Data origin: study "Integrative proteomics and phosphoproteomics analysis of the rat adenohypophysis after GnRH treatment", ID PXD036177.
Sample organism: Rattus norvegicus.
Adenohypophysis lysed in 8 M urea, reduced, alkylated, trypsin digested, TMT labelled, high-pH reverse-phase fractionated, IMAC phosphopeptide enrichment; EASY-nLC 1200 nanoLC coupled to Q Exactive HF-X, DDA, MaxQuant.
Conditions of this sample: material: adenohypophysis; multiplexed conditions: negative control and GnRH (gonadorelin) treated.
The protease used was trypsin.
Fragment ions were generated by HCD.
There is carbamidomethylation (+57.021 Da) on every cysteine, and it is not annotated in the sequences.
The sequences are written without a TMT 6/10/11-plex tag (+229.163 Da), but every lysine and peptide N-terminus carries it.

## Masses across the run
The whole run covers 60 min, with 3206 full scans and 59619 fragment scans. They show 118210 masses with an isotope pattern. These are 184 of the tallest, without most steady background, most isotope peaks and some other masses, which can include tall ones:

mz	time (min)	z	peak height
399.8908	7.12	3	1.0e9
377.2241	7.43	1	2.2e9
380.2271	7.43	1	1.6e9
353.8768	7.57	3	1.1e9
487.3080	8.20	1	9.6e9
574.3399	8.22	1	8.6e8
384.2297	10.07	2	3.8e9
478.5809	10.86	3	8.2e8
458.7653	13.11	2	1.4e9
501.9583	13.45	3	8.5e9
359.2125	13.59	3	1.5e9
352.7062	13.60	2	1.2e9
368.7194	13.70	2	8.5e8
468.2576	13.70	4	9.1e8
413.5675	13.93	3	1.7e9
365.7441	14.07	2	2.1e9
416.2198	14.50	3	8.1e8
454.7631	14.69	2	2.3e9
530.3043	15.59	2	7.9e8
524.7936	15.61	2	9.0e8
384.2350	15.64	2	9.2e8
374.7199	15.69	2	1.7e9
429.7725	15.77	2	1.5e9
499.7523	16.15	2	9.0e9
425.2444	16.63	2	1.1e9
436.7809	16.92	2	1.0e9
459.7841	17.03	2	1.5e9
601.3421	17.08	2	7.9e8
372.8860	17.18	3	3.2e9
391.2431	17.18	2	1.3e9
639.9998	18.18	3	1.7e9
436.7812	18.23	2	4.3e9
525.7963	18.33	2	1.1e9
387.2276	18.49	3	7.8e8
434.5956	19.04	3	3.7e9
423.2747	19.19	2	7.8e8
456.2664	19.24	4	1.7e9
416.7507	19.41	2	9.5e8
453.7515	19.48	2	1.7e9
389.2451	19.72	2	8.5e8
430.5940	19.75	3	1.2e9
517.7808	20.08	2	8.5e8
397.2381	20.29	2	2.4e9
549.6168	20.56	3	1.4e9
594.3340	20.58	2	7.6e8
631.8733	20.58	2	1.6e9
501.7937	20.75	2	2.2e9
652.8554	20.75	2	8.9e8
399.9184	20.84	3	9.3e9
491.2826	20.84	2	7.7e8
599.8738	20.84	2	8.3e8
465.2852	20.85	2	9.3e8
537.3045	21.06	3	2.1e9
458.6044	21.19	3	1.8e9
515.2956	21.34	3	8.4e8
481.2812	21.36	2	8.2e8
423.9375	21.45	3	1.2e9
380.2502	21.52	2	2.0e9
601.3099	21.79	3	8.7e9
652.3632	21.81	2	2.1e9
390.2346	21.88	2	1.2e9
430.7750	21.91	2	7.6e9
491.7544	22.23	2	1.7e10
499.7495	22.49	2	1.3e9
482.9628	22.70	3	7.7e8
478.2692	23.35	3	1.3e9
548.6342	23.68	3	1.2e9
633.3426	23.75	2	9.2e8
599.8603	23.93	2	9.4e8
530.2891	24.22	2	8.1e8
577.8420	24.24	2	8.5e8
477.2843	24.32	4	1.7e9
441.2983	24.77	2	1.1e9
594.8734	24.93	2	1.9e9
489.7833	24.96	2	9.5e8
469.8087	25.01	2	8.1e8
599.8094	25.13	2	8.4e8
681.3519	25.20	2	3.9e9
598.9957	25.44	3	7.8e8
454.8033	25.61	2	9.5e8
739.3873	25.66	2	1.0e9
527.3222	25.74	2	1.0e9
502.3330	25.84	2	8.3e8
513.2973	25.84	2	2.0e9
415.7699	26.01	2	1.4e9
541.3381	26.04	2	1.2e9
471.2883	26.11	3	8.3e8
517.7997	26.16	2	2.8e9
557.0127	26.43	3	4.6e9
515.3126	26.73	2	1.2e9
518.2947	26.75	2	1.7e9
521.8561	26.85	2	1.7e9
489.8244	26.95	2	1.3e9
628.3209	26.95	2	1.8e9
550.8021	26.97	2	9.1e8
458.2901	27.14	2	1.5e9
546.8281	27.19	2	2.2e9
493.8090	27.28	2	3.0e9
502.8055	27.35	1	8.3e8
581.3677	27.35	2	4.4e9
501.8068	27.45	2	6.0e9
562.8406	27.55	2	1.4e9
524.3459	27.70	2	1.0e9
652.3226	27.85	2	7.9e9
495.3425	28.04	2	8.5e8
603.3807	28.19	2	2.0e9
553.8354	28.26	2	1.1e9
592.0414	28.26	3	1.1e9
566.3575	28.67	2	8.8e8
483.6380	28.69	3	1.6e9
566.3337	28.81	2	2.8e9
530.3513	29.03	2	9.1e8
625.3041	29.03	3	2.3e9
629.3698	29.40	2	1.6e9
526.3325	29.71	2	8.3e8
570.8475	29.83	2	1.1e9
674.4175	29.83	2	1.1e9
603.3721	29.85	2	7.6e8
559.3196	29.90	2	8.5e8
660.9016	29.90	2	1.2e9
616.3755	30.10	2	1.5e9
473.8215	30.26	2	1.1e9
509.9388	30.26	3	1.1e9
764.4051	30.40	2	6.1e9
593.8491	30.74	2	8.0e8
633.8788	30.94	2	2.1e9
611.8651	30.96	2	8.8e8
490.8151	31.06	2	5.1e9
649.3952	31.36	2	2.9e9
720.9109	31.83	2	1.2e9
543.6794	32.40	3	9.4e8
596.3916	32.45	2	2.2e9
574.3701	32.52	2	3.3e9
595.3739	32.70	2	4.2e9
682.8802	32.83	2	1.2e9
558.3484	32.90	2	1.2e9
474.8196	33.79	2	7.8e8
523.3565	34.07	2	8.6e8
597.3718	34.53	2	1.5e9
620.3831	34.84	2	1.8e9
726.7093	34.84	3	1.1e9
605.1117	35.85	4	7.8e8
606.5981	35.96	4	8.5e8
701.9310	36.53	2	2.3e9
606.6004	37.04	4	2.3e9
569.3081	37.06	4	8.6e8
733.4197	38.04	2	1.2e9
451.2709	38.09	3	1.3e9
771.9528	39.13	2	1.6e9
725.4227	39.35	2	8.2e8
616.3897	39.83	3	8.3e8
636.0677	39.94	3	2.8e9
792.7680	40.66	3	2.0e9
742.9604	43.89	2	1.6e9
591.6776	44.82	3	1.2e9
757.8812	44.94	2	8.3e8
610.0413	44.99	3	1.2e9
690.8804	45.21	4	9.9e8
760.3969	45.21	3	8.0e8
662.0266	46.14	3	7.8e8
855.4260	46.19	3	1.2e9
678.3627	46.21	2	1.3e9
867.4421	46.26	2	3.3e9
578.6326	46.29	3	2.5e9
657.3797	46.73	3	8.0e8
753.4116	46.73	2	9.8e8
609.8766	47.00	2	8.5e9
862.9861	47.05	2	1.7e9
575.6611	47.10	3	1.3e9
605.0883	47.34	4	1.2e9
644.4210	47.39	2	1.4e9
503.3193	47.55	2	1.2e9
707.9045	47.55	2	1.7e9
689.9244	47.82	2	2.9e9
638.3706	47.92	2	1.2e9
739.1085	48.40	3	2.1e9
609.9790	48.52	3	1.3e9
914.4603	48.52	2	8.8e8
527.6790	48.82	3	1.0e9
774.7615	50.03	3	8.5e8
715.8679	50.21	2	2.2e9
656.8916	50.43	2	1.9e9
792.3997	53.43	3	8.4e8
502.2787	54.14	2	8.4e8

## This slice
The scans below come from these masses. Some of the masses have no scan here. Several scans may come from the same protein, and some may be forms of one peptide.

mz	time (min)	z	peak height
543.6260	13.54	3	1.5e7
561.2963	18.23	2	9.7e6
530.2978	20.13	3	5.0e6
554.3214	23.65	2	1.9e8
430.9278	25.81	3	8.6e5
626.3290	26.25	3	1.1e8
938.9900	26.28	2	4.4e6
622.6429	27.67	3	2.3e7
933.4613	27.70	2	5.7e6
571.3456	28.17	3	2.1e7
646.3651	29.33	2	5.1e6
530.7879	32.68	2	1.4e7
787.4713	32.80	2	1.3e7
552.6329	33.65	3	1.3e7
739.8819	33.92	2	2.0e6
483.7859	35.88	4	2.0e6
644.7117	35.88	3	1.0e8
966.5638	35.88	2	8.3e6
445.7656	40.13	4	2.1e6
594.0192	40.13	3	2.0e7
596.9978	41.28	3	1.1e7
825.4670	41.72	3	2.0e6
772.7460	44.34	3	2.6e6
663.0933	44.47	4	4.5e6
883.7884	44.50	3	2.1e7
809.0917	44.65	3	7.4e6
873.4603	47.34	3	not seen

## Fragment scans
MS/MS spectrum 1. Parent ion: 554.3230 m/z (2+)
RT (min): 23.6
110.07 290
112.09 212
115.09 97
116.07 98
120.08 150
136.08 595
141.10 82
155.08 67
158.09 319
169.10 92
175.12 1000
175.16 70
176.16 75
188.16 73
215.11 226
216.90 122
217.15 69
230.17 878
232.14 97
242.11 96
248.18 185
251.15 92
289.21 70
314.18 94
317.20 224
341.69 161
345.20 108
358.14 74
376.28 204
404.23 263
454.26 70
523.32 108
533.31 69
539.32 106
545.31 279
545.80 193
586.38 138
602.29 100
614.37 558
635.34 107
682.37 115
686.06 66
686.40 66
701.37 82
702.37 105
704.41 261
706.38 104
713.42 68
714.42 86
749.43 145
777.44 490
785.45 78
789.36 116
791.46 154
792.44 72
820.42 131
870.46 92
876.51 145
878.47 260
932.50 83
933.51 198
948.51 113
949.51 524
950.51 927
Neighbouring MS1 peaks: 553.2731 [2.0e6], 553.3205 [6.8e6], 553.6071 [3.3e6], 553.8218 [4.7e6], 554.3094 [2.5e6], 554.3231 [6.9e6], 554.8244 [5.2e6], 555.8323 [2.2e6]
Sequence: SSPIYVGR
Reliability: 99%
Peaks accounted for: 112.09: immonium R-NH3, 136.08: immonium Y, 158.09: y1-NH3, 175.12: y1, 215.11: y2-NH3, 230.17: tag ion, 232.14: y2, 289.21: a1, 314.18: y3-NH3, 317.20: b1, 404.23: b2, 545.31: p-H2O++, 545.80: p-NH3++, 586.38: a4, 614.37: b4, 704.41: y6, 777.44: b5, 876.51: b6

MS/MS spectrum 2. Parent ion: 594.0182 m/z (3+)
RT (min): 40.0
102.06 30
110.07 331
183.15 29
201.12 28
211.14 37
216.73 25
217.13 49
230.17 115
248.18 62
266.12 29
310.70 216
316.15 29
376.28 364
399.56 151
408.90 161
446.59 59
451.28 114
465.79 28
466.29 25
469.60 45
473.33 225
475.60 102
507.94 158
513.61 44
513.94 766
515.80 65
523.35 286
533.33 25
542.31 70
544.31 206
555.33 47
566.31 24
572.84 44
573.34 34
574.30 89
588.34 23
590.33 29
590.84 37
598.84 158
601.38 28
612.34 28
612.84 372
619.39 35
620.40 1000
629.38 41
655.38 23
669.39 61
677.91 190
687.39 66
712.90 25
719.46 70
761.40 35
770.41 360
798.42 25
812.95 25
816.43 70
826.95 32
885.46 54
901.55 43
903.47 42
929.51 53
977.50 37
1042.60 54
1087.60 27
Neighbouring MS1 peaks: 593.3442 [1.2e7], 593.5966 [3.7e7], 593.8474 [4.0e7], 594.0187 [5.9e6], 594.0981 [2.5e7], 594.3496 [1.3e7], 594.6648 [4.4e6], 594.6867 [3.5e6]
Sequence: EELQSLLHQPK
Reliability: 98%
Peaks accounted for: 102.06: immonium E, 110.07: immonium H, 230.17: tag ion, 376.28: y1, 473.33: y2, 573.34: a3, 588.34: p-NH3+++, 590.33: b8++, 601.38: y3, 798.42: b5-H2O, 816.43: b5, 929.51: b6, 1042.60: b7

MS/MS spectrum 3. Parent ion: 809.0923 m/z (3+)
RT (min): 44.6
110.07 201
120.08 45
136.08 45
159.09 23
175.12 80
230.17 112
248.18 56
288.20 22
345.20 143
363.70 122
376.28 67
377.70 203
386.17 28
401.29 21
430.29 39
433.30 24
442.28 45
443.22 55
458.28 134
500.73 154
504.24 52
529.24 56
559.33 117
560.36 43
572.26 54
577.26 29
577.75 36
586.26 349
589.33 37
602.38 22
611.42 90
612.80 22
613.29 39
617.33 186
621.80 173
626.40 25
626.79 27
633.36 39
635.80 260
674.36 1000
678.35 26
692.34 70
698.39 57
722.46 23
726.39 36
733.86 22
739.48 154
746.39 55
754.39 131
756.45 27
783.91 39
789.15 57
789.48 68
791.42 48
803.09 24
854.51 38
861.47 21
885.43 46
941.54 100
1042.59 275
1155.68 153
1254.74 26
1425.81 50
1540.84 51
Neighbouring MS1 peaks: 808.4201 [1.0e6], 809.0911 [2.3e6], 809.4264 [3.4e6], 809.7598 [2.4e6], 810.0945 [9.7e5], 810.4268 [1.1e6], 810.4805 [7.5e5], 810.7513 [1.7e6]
Sequence: CNLHMN(deam)GNVITSDQPILLR
Reliability: 99%
Peaks accounted for: 110.07: immonium H, 175.12: y1, 230.17: tag ion, 288.20: y2, 377.70: b4++, 386.17: internal N(deam)GNV, 401.29: y3, 443.22: b5++, 500.73: b6++, 504.24: b2, 529.24: b7++, 577.26: b8-H2O++, 577.75: b8-NH3++, 586.26: b8++, 589.33: a3, 611.42: y5, 617.33: b3, 626.79: b9-H2O++, 635.80: b9++, 692.34: b10++, 722.46: y6-NH3, 726.39: a4, 733.86: b11-H2O++, 739.48: y6, 754.39: b4, 803.09: p-H2O+++, 854.51: y7, 885.43: b5, 941.54: y8, 1042.59: y9, 1155.68: y10, 1254.74: y11, 1425.81: y13, 1540.84: y14

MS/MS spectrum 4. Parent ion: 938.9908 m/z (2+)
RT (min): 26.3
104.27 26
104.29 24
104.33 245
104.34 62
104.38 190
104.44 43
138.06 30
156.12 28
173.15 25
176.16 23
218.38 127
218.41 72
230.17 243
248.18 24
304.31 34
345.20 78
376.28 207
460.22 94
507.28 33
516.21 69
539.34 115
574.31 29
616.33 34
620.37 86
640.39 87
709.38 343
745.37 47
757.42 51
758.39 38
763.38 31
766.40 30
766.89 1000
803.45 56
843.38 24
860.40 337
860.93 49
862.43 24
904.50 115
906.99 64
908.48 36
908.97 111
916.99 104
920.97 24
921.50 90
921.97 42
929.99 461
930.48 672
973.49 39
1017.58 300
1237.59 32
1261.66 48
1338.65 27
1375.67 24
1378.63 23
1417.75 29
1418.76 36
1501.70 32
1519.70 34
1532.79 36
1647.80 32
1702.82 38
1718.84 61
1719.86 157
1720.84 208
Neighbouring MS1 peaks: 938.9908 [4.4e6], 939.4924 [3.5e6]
Sequence: DDREDITYTYK
Reliability: 99%
Peaks accounted for: 230.17: tag ion, 345.20: b1, 376.28: y1, 460.22: b2, 516.21: internal DRED, 539.34: y2, 616.33: b3, 640.39: y3, 709.38: y9++, 745.37: b4, 758.39: y10-NH3++, 766.89: y10++, 803.45: y4, 843.38: b5-NH3, 860.40: b5, 904.50: y5, 929.99: p-H2O++, 930.48: p-NH3++, 973.49: b6, 1017.58: y6, 1237.59: b8, 1261.66: y8, 1338.65: b9, 1417.75: y9, 1501.70: b10, 1532.79: y10

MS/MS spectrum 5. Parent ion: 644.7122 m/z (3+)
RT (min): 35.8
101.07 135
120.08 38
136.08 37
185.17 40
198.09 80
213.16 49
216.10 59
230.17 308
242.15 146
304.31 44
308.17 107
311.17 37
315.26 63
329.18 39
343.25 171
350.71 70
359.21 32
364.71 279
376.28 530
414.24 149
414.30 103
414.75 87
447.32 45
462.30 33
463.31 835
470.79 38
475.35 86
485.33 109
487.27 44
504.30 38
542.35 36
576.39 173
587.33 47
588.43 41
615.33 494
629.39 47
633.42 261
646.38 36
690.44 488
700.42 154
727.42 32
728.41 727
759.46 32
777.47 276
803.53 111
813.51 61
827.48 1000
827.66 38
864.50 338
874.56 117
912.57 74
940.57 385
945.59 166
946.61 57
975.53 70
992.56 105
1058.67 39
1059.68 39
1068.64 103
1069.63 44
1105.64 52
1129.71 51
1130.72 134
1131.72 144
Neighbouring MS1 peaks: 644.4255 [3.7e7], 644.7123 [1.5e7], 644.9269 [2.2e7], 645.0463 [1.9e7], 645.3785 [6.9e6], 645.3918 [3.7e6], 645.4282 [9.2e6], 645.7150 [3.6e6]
Sequence: EQQIVIQSSGGLSK
Reliability: 99%
Peaks accounted for: 101.07: immonium Q, 185.17: internal IV-CO, 198.09: internal QS-H2O, 213.16: internal IV, 216.10: internal QS, 230.17: tag ion, 242.15: internal QI, 311.17: internal IQS-H2O, 329.18: internal IQS, 359.21: b1, 376.28: y1, 463.31: y2, 487.27: b2, 576.39: y3, 587.33: a3, 615.33: b3, 633.42: y4, 690.44: y5, 700.42: a4, 728.41: b4, 759.46: y6-H2O, 777.47: y6, 827.48: b5, 864.50: y7, 912.57: a6, 940.57: b6, 975.53: y8-NH3, 992.56: y8, 1105.64: y9

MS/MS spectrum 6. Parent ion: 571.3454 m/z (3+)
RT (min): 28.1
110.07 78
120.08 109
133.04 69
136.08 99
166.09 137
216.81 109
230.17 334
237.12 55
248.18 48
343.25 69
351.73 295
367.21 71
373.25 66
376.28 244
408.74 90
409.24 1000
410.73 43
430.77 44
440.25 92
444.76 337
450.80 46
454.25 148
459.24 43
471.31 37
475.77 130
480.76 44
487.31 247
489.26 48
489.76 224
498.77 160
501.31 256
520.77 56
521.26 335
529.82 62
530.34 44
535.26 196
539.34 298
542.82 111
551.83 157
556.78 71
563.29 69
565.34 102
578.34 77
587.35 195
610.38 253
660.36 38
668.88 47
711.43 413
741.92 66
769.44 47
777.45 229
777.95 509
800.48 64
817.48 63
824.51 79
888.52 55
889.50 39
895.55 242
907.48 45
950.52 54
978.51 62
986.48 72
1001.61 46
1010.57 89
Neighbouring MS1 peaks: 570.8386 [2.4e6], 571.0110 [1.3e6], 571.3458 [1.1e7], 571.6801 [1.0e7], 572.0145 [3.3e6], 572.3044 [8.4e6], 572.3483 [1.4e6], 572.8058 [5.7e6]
Sequence: KDDAITAYK
Reliability: 99%
Peaks accounted for: 136.08: immonium Y, 230.17: tag ion, 351.73: b2++, 376.28: y1, 409.24: b3++, 444.76: b4++, 501.31: b5++, 539.34: y2, 542.82: b6-H2O++, 551.83: b6++, 565.34: p-H2O+++, 578.34: b7-H2O++, 587.35: b7++, 610.38: y3, 668.88: b8++, 711.43: y4, 817.48: b3, 824.51: y5, 888.52: b4, 895.55: y6, 1001.61: b5, 1010.57: y7

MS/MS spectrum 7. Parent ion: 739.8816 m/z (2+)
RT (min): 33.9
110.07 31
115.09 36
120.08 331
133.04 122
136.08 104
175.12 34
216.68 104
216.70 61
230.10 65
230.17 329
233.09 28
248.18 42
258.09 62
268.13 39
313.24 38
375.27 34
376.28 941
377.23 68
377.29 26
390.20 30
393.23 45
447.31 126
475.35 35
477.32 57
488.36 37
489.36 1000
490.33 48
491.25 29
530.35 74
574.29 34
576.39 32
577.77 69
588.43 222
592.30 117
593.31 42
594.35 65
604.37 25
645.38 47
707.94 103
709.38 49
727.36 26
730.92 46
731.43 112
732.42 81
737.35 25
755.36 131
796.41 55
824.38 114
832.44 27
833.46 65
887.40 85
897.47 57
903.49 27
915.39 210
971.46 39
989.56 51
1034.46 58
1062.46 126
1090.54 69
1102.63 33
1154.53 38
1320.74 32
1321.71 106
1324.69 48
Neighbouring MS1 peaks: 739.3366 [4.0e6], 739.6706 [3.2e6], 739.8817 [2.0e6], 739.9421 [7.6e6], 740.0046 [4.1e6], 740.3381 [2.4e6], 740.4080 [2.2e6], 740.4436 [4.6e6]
Sequence: unassigned
A peptide near this m/z would explain some peaks: CTTYCFPCTSDM(ox)AK/3 at m/z 739.34, with 376.28: y1, 447.31: y2, 491.25: b2, 592.30: b3, 594.35: y3, 709.38: y4, 755.36: b4, 796.41: y5, 915.39: b5, 1062.46: b6

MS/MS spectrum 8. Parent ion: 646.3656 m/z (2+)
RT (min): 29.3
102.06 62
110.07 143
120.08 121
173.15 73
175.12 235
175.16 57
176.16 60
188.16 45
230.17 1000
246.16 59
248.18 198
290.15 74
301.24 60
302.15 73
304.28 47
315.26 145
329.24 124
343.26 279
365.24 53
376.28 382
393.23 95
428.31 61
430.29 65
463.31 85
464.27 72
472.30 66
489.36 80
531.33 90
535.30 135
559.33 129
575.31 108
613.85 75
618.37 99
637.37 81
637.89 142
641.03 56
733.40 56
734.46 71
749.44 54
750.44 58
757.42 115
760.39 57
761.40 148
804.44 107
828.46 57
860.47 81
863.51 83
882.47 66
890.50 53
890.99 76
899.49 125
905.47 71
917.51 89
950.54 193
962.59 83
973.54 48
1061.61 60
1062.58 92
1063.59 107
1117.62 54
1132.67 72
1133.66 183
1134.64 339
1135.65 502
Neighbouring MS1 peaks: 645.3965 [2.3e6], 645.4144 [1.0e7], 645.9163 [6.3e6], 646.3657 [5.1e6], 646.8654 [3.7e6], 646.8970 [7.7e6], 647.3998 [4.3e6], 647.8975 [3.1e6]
Sequence: YAAPEVISGR
Reliability: 99%
Peaks accounted for: 102.06: immonium E, 175.12: y1, 230.17: tag ion, 302.15: y3-NH3, 365.24: a1, 393.23: b1, 464.27: b2, 531.33: y5, 535.30: b3, 637.37: p-H2O++, 757.42: y7, 761.40: b5, 828.46: y8, 860.47: b6, 882.47: y9-NH3, 899.49: y9, 973.54: b7, 1117.62: b9

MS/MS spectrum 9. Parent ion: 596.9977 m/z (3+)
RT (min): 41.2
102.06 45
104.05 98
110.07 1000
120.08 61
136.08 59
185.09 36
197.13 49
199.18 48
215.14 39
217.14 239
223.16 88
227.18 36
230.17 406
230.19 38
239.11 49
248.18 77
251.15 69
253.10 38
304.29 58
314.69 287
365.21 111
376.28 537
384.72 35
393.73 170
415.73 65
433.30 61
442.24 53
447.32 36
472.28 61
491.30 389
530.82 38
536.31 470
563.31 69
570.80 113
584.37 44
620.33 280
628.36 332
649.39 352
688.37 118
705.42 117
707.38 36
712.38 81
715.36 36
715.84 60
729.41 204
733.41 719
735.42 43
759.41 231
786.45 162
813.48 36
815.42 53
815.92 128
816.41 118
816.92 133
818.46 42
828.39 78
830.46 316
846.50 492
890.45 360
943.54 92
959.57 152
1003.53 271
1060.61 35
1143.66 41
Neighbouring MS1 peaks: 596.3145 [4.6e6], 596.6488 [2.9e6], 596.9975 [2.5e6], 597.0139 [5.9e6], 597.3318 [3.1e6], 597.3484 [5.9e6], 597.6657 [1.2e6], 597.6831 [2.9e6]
Sequence: TVEEAMLHICK
Reliability: 99%
Peaks accounted for: 102.06: immonium E, 104.05: immonium M, 110.07: immonium H, 230.17: tag ion, 376.28: y1, 393.73: y4++, 536.31: y2, 570.80: b8++, 649.39: y3, 688.37: b4, 759.41: b5, 786.45: y4, 890.45: b6, 1003.53: b7
Apparently also in the isolation window: FGEGIIITTHDK/3 at m/z 597.01, with 491.30: y2, 563.31: b3, 620.33: b4, 628.36: y3, 729.41: y4, 733.41: b5, 830.46: y5, 846.50: b6, 943.54: y6, 959.57: b7

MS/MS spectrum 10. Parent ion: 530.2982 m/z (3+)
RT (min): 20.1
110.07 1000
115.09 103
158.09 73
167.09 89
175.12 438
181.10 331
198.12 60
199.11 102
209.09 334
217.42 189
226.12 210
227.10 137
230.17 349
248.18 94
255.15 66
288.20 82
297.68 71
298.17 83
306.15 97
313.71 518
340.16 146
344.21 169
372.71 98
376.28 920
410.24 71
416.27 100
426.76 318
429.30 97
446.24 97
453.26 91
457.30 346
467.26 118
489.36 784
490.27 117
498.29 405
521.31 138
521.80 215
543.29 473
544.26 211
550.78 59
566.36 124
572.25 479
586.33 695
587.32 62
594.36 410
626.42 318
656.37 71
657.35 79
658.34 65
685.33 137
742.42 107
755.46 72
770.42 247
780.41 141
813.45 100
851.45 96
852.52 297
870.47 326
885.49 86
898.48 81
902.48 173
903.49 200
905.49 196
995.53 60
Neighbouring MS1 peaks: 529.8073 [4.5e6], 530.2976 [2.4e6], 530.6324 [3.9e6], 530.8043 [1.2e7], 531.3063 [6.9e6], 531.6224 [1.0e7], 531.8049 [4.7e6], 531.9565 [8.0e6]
Sequence: NIHPQNLPSSPR
Reliability: 99%
Peaks accounted for: 110.07: immonium H, 158.09: y1-NH3, 175.12: y1, 230.17: tag ion, 255.15: y2-NH3, 297.68: b3++, 298.17: internal LPS, 340.16: internal PQN, 344.21: b1, 410.24: b5++, 429.30: a2, 446.24: y4, 457.30: b2, 467.26: b6++, 543.29: y5, 566.36: a3, 594.36: b3, 656.37: y6, 770.42: y7, 898.48: y8, 995.53: y9

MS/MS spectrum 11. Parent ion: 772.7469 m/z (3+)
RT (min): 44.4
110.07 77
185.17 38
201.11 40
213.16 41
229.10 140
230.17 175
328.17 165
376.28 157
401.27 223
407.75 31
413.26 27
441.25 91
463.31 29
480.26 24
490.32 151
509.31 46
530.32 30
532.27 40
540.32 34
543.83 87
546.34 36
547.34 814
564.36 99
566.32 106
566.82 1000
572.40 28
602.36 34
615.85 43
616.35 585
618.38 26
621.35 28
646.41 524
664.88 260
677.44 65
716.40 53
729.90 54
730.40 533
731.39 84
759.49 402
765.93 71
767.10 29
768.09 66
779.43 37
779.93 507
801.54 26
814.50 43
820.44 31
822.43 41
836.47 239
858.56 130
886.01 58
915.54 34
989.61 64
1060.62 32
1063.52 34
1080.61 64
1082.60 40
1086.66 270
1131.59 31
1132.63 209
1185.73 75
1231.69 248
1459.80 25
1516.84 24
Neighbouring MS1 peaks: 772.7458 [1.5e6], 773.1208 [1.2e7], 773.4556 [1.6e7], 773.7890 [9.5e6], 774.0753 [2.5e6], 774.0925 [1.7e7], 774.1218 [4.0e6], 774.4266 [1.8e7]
Sequence: unassigned

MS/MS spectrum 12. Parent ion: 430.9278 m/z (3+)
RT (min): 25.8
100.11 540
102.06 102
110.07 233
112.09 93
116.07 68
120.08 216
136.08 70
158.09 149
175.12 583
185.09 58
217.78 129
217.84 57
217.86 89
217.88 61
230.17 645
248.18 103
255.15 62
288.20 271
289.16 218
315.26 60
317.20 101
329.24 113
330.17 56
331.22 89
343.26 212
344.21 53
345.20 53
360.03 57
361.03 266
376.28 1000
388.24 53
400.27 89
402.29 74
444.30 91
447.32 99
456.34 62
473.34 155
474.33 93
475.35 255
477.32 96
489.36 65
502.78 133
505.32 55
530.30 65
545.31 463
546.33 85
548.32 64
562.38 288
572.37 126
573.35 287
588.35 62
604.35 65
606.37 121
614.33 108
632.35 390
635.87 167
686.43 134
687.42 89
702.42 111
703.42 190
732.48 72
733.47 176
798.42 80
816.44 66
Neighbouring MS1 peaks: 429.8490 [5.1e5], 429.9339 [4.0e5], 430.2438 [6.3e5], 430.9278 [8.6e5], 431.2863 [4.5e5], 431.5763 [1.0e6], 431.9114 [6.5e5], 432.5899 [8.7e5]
Sequence: LSDSPSVK
Reliability: 99%
Peaks accounted for: 230.17: tag ion, 315.26: a1, 343.26: b1, 376.28: y1, 402.29: a2, 475.35: y2, 545.31: b3, 562.38: y3, 604.35: a4, 614.33: b4-H2O, 632.35: b4, 798.42: b6-H2O, 816.44: b6

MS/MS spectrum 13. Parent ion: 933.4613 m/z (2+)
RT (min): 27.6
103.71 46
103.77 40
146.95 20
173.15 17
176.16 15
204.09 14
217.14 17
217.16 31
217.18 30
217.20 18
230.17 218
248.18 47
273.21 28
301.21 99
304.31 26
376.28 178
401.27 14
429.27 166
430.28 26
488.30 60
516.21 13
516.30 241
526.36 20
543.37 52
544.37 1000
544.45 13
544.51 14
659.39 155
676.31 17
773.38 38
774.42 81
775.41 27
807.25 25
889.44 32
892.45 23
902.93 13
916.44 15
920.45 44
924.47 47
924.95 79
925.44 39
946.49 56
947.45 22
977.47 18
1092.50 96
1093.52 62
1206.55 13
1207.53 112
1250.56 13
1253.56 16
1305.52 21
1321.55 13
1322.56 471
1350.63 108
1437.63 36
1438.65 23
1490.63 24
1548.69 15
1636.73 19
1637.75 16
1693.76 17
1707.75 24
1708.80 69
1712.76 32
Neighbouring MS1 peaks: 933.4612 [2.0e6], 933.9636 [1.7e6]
Sequence: AQSPCFGDDDPAK
Reliability: 99%
Peaks accounted for: 230.17: tag ion, 273.21: a1, 301.21: b1, 376.28: y1, 401.27: a2, 429.27: b2, 488.30: a3, 516.30: b3, 526.36: y3-H2O, 544.37: y3, 659.39: y4, 773.38: b5, 774.42: y5, 889.44: y6, 920.45: b6, 924.47: p-H2O++, 924.95: p-NH3++, 977.47: b7, 1092.50: b8, 1093.52: y8, 1207.53: b9, 1253.56: y9, 1305.52: b10-NH3, 1322.56: b10, 1350.63: y10, 1490.63: b12, 1548.69: y12-NH3

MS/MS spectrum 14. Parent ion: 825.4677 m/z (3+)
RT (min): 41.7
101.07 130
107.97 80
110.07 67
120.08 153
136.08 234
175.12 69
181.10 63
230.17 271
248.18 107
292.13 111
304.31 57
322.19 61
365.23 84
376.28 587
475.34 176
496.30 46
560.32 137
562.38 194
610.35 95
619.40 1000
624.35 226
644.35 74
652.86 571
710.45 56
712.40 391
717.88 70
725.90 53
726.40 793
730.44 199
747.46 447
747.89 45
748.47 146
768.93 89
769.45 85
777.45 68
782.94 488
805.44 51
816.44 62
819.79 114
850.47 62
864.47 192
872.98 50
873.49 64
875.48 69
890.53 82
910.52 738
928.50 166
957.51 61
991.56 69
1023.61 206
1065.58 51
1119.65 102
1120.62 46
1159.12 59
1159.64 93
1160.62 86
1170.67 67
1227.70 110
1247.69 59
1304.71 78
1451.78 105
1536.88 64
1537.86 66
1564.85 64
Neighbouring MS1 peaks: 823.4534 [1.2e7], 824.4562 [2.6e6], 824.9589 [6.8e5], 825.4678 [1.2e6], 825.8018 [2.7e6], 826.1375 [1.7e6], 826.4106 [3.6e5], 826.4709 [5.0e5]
Sequence: REYVLTQQGFIYQGSVK
Reliability: 99%
Peaks accounted for: 101.07: immonium Q, 120.08: immonium F, 136.08: immonium Y, 230.17: tag ion, 292.13: internal YQ, 365.23: y5-H2O++, 376.28: y1, 475.34: y2, 496.30: b6++, 560.32: b7++, 562.38: y3, 619.40: y4, 624.35: b8++, 644.35: b9-NH3++, 652.86: b9++, 717.88: b10-NH3++, 726.40: b10++, 730.44: y5-NH3, 747.46: y5, 777.45: b4, 782.94: b11++, 819.79: p-NH3+++, 864.47: b12++, 873.49: b5-NH3, 890.53: b5, 910.52: y6, 928.50: b13++, 1023.61: y7, 1119.65: b7, 1170.67: y8, 1227.70: y9, 1247.69: b8, 1304.71: b9, 1451.78: b10, 1536.88: a11, 1564.85: b11

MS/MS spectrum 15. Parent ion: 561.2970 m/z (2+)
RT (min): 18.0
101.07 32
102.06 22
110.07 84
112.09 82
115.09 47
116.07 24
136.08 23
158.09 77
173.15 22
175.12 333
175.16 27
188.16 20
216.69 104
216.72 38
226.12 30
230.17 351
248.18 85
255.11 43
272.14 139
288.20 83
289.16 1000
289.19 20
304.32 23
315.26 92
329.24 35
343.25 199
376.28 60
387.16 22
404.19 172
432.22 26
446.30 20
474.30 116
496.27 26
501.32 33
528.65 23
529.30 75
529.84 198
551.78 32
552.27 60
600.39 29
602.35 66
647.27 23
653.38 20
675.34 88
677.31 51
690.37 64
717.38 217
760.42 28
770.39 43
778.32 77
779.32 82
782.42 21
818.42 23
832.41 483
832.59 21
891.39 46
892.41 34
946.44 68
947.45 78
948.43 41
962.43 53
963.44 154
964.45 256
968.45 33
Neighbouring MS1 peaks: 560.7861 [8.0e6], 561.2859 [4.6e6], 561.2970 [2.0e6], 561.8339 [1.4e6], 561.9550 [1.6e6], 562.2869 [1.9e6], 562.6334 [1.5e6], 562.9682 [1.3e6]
Sequence: IMSEQER
Reliability: 95%
Peaks accounted for: 101.07: immonium Q, 102.06: immonium E, 112.09: immonium R-NH3, 158.09: y1-NH3, 175.12: y1, 230.17: tag ion, 272.14: y4-H2O++, 315.26: a1, 343.25: b1, 432.22: y3, 446.30: a2, 474.30: b2, 690.37: b4, 779.32: y6, 818.42: b5, 947.45: b6
Apparently also in the isolation window: LMQDDNR/2 at m/z 560.79, with 289.16: y2, 404.19: y3, 602.35: b3, 647.27: y5, 717.38: b4, 778.32: y6, 832.41: b5

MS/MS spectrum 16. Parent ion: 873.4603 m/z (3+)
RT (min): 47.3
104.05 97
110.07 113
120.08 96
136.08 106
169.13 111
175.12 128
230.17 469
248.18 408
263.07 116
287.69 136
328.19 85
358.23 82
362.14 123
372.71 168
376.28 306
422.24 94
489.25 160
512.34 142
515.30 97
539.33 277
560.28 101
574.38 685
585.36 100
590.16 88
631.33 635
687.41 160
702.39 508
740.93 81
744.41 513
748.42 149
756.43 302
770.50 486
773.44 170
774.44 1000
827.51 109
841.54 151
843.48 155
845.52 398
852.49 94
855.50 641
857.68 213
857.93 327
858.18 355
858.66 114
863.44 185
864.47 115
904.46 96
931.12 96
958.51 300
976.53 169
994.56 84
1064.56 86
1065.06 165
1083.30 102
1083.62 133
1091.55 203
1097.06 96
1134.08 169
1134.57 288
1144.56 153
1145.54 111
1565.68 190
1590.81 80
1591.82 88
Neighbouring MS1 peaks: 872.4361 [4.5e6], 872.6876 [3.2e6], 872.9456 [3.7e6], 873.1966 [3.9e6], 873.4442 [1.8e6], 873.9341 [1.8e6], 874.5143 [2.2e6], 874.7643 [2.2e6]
Sequence: QNLYDLDEDDDIVAPVPTK
Reliability: 99%
Peaks accounted for: 136.08: immonium Y, 230.17: tag ion, 287.69: y3++, 328.19: internal DIV, 358.23: b1, 376.28: y1, 574.38: y3, 585.36: b3, 748.42: b4, 770.50: y5, 841.54: y6, 863.44: b5, 976.53: b6, 1565.68: b11

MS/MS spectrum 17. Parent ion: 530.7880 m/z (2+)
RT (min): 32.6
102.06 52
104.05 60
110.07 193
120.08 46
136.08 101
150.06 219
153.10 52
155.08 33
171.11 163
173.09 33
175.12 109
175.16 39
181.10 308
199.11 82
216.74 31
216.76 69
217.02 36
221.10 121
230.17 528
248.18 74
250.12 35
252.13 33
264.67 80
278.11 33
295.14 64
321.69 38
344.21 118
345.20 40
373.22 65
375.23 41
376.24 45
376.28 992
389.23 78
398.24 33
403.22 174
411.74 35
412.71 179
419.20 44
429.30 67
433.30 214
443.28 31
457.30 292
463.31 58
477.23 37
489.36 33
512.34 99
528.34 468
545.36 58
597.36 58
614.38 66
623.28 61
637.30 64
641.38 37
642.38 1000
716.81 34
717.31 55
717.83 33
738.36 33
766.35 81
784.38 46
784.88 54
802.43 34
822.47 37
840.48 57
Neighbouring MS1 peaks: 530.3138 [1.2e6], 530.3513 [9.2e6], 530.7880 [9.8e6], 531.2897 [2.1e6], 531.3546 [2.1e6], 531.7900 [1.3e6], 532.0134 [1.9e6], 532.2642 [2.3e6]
Sequence: NIANPTAM
Reliability: 98%
Peaks accounted for: 104.05: immonium M, 150.06: y1, 221.10: y2, 230.17: tag ion, 344.21: b1, 419.20: y4, 429.30: a2, 457.30: b2, 528.34: b3, 614.38: a4, 642.38: b4, 822.47: b6-H2O, 840.48: b6

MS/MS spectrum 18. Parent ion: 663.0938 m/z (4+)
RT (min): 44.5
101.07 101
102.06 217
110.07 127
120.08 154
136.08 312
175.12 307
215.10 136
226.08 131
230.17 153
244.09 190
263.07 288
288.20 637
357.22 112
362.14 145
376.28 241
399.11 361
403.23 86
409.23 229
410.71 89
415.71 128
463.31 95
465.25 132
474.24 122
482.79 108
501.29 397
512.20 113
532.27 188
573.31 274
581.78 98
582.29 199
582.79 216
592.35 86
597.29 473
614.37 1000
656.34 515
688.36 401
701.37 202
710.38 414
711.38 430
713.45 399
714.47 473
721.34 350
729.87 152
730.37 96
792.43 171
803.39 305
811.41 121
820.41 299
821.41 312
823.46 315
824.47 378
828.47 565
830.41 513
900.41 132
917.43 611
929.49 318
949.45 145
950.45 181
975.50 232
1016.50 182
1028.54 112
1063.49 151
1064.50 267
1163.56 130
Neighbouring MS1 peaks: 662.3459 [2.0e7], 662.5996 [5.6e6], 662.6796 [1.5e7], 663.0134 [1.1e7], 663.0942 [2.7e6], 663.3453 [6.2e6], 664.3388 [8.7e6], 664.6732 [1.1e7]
Sequence: DEVQEVVYFPAVDHEAESK
Reliability: 99%
Peaks accounted for: 101.07: immonium Q, 102.06: immonium E, 110.07: immonium H, 120.08: immonium F, 136.08: immonium Y, 230.17: tag ion, 376.28: y1, 463.31: y2, 465.25: y6++, 474.24: b2, 573.31: b3, 592.35: y3, 656.34: y10++, 701.37: b4, 729.87: y11++, 792.43: y5, 811.41: y12++, 830.41: b5, 929.49: b6, 1028.54: b7

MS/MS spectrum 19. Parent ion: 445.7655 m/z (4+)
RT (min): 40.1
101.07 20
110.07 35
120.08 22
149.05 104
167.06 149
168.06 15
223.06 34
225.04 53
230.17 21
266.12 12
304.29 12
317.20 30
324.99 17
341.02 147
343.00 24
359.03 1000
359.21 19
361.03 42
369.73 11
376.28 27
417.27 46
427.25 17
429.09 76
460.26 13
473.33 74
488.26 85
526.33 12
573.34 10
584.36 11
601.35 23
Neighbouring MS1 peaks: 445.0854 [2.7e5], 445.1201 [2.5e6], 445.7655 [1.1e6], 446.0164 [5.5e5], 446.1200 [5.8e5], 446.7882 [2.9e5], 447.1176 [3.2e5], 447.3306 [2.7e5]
Sequence: EELQSLLHQPK
Reliability: 90%
Peaks accounted for: 101.07: immonium Q, 110.07: immonium H, 230.17: tag ion, 359.21: b1, 369.73: y4++, 376.28: y1, 460.26: a2, 473.33: y2, 488.26: b2, 526.33: y7++, 573.34: a3, 584.36: y3-NH3, 601.35: b3

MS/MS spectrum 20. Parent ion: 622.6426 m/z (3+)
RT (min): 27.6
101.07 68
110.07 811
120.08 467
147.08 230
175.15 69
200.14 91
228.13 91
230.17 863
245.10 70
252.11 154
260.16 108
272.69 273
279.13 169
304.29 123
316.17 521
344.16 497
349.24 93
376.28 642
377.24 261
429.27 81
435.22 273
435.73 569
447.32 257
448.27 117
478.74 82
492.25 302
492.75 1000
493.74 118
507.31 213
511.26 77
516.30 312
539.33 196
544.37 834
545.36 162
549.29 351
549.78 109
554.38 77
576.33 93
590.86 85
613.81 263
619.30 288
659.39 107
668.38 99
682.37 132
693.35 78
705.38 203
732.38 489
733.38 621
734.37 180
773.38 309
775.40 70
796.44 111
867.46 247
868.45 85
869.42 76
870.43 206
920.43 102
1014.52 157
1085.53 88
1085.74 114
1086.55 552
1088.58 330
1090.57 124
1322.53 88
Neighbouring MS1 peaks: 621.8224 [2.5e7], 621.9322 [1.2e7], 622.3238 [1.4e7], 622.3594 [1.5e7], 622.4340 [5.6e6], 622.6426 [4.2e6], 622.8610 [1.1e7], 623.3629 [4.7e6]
Same neutral mass as scan 13, in a different charge state and at about the same time. Shared peaks include scan 13's b2, b3, b5, b10, y1, y3 and y4.
Sequence: AQSPCFGDDDPAK
Reliability: 99%
Peaks accounted for: 101.07: immonium Q, 120.08: immonium F, 230.17: tag ion, 272.69: y3++, 376.28: y1, 429.27: b2, 447.32: y2, 516.30: b3, 544.37: y3, 659.39: y4, 773.38: b5, 1322.53: b10

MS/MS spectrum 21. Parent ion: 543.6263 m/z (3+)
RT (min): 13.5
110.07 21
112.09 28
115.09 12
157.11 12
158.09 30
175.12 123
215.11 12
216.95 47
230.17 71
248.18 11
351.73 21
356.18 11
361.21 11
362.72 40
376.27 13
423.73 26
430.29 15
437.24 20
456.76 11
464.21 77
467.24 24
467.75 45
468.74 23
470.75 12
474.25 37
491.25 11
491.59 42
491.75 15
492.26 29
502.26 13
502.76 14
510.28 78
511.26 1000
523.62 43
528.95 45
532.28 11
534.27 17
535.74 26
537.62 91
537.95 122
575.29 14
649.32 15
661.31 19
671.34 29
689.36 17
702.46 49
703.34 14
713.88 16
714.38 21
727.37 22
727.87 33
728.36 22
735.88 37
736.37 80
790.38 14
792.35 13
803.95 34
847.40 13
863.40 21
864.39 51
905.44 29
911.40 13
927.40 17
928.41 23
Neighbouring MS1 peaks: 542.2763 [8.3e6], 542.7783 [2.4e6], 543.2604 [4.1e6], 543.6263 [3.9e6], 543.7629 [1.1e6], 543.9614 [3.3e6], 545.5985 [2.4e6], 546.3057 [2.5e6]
Sequence: unidentified

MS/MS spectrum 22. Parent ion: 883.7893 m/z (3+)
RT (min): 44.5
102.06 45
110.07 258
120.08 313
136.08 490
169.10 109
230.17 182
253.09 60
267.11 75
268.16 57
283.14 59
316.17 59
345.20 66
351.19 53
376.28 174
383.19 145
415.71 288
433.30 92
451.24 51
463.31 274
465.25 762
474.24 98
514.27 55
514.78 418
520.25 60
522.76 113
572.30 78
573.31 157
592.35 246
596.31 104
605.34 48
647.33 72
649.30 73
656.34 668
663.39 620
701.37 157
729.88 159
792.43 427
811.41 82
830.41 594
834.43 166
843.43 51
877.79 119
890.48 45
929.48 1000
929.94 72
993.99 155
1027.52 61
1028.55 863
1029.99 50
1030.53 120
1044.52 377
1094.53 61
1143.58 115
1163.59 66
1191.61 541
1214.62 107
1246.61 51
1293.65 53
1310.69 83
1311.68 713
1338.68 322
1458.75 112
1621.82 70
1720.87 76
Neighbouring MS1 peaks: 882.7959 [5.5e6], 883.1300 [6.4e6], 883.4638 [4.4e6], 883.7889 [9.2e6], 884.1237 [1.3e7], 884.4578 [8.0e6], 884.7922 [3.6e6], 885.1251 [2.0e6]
The same neutral mass as scan 18, in a different charge state and at about the same time. Shared peaks include scan 18's y1, y2, y3, y5, y6++, y10++, y11++ and y12++.
Sequence: DEVQEVVYFPAVDHEAESK
Reliability: 99%
Peaks accounted for: 102.06: immonium E, 110.07: immonium H, 120.08: immonium F, 136.08: immonium Y, 169.10: internal PA, 230.17: tag ion, 253.09: internal DH, 267.11: internal HE, 268.16: internal PAV, 316.17: internal FPA, 345.20: b1, 376.28: y1, 383.19: internal PAVD, 463.31: y2, 465.25: y6++, 474.24: b2, 520.25: internal PAVDH, 522.76: y7++, 572.30: y8++, 573.31: b3, 592.35: y3, 647.33: y10-H2O++, 656.34: y10++, 663.39: y4, 701.37: b4, 729.88: y11++, 792.43: y5, 811.41: y12++, 830.41: b5, 877.79: p-H2O+++, 929.48: b6, 993.99: b15++, 1028.55: b7, 1044.52: y7, 1143.58: y8, 1191.61: b8, 1214.62: y9, 1310.69: a9, 1311.68: y10, 1338.68: b9, 1458.75: y11, 1621.82: y12, 1720.87: b13

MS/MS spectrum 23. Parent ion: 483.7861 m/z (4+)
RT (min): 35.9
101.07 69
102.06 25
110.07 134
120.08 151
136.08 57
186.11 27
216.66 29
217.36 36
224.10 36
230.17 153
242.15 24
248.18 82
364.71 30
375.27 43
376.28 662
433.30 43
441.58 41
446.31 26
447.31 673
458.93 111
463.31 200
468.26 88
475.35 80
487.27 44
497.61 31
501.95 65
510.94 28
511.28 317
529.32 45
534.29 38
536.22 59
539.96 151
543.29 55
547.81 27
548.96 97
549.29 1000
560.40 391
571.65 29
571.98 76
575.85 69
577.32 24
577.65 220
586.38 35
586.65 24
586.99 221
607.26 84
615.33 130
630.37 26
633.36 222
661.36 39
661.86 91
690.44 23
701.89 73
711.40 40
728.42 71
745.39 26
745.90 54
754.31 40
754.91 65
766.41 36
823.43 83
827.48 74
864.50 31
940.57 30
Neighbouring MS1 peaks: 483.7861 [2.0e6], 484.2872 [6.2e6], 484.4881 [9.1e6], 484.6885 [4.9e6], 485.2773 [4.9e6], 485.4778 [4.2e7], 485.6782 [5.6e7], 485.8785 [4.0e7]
Same neutral mass as scan 5, at another charge and at about the same time. Recurring here: scan 5's b3, b4, b5, b6, y1, y2, y5 and y7.
Sequence: EQQIVIQSSGGLSK
Reliability: 99%
Peaks accounted for: 101.07: immonium Q, 102.06: immonium E, 230.17: tag ion, 376.28: y1, 463.31: y2, 487.27: b2, 615.33: b3, 690.44: y5, 728.42: b4, 827.48: b5, 864.50: y7, 940.57: b6

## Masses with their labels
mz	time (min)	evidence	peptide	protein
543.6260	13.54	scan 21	unknown	-
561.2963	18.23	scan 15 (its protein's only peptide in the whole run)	IMSEQER	Cnot6l (rests on one peptide)
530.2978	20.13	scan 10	NIHPQNLPSSPR	Pbxip1
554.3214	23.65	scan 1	SSPIYVGR	Tgm2
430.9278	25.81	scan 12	LSDSPSVK	Poldip3
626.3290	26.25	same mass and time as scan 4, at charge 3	DDREDITYTYK	Tgm2
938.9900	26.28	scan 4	DDREDITYTYK	Tgm2
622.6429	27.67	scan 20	AQSPCFGDDDPAK	Scrn1
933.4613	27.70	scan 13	AQSPCFGDDDPAK	Scrn1
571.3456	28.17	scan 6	KDDAITAYK	Poldip3
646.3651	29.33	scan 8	YAAPEVISGR	Prkaa2 (or a close relative)
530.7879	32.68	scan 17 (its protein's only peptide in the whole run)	NIANPTAM	Idh3B (rests on one peptide)
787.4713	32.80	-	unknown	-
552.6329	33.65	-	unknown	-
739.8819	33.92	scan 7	unknown	-
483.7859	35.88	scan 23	EQQIVIQSSGGLSK	Hspa9
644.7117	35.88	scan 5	EQQIVIQSSGGLSK	Hspa9
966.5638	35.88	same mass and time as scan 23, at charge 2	EQQIVIQSSGGLSK	Hspa9
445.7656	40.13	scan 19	EELQSLLHQPK	Pbxip1
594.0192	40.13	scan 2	EELQSLLHQPK	Pbxip1
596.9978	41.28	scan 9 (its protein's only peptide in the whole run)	TVEEAMLHICK	Rig1 (rests on one peptide)
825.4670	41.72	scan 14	REYVLTQQGFIYQGSVK	Tgm2
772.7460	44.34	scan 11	unknown	-
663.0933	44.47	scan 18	DEVQEVVYFPAVDHEAESK	Scrn1
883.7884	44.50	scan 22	DEVQEVVYFPAVDHEAESK	Scrn1
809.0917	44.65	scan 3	CNLHMN(deam)GNVITSDQPILLR	Poldip3
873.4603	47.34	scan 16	QNLYDLDEDDDIVAPVPTK	Poldip3

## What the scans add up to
- Scans 1, 4 and 14: 3 peptides of Protein-glutamine gamma-glutamyltransferase 2 (Tgm2, Q9WVJ6). These scans cover residues 157-173, 215-222 and 434-444 of its 686 residues.
- Scans 2, 10 and 19: 2 peptides of Pre-B-cell leukemia transcription factor-interacting protein 1 (Pbxip1, A2VD12). These scans cover residues 124-135 and 290-300 of its 722 residues.
- Scans 3, 6, 12 and 16: 4 peptides of Polymerase delta-interacting protein 3 (Poldip3, A6HT84). These scans cover residues 179-197, 324-332 and 346-372 of its 420 residues.
- Scans 13, 18, 20 and 22: 2 peptides of Secernin-1 (Scrn1, Q6AY84). These scans cover residues 33-51 and 320-332 of its 414 residues.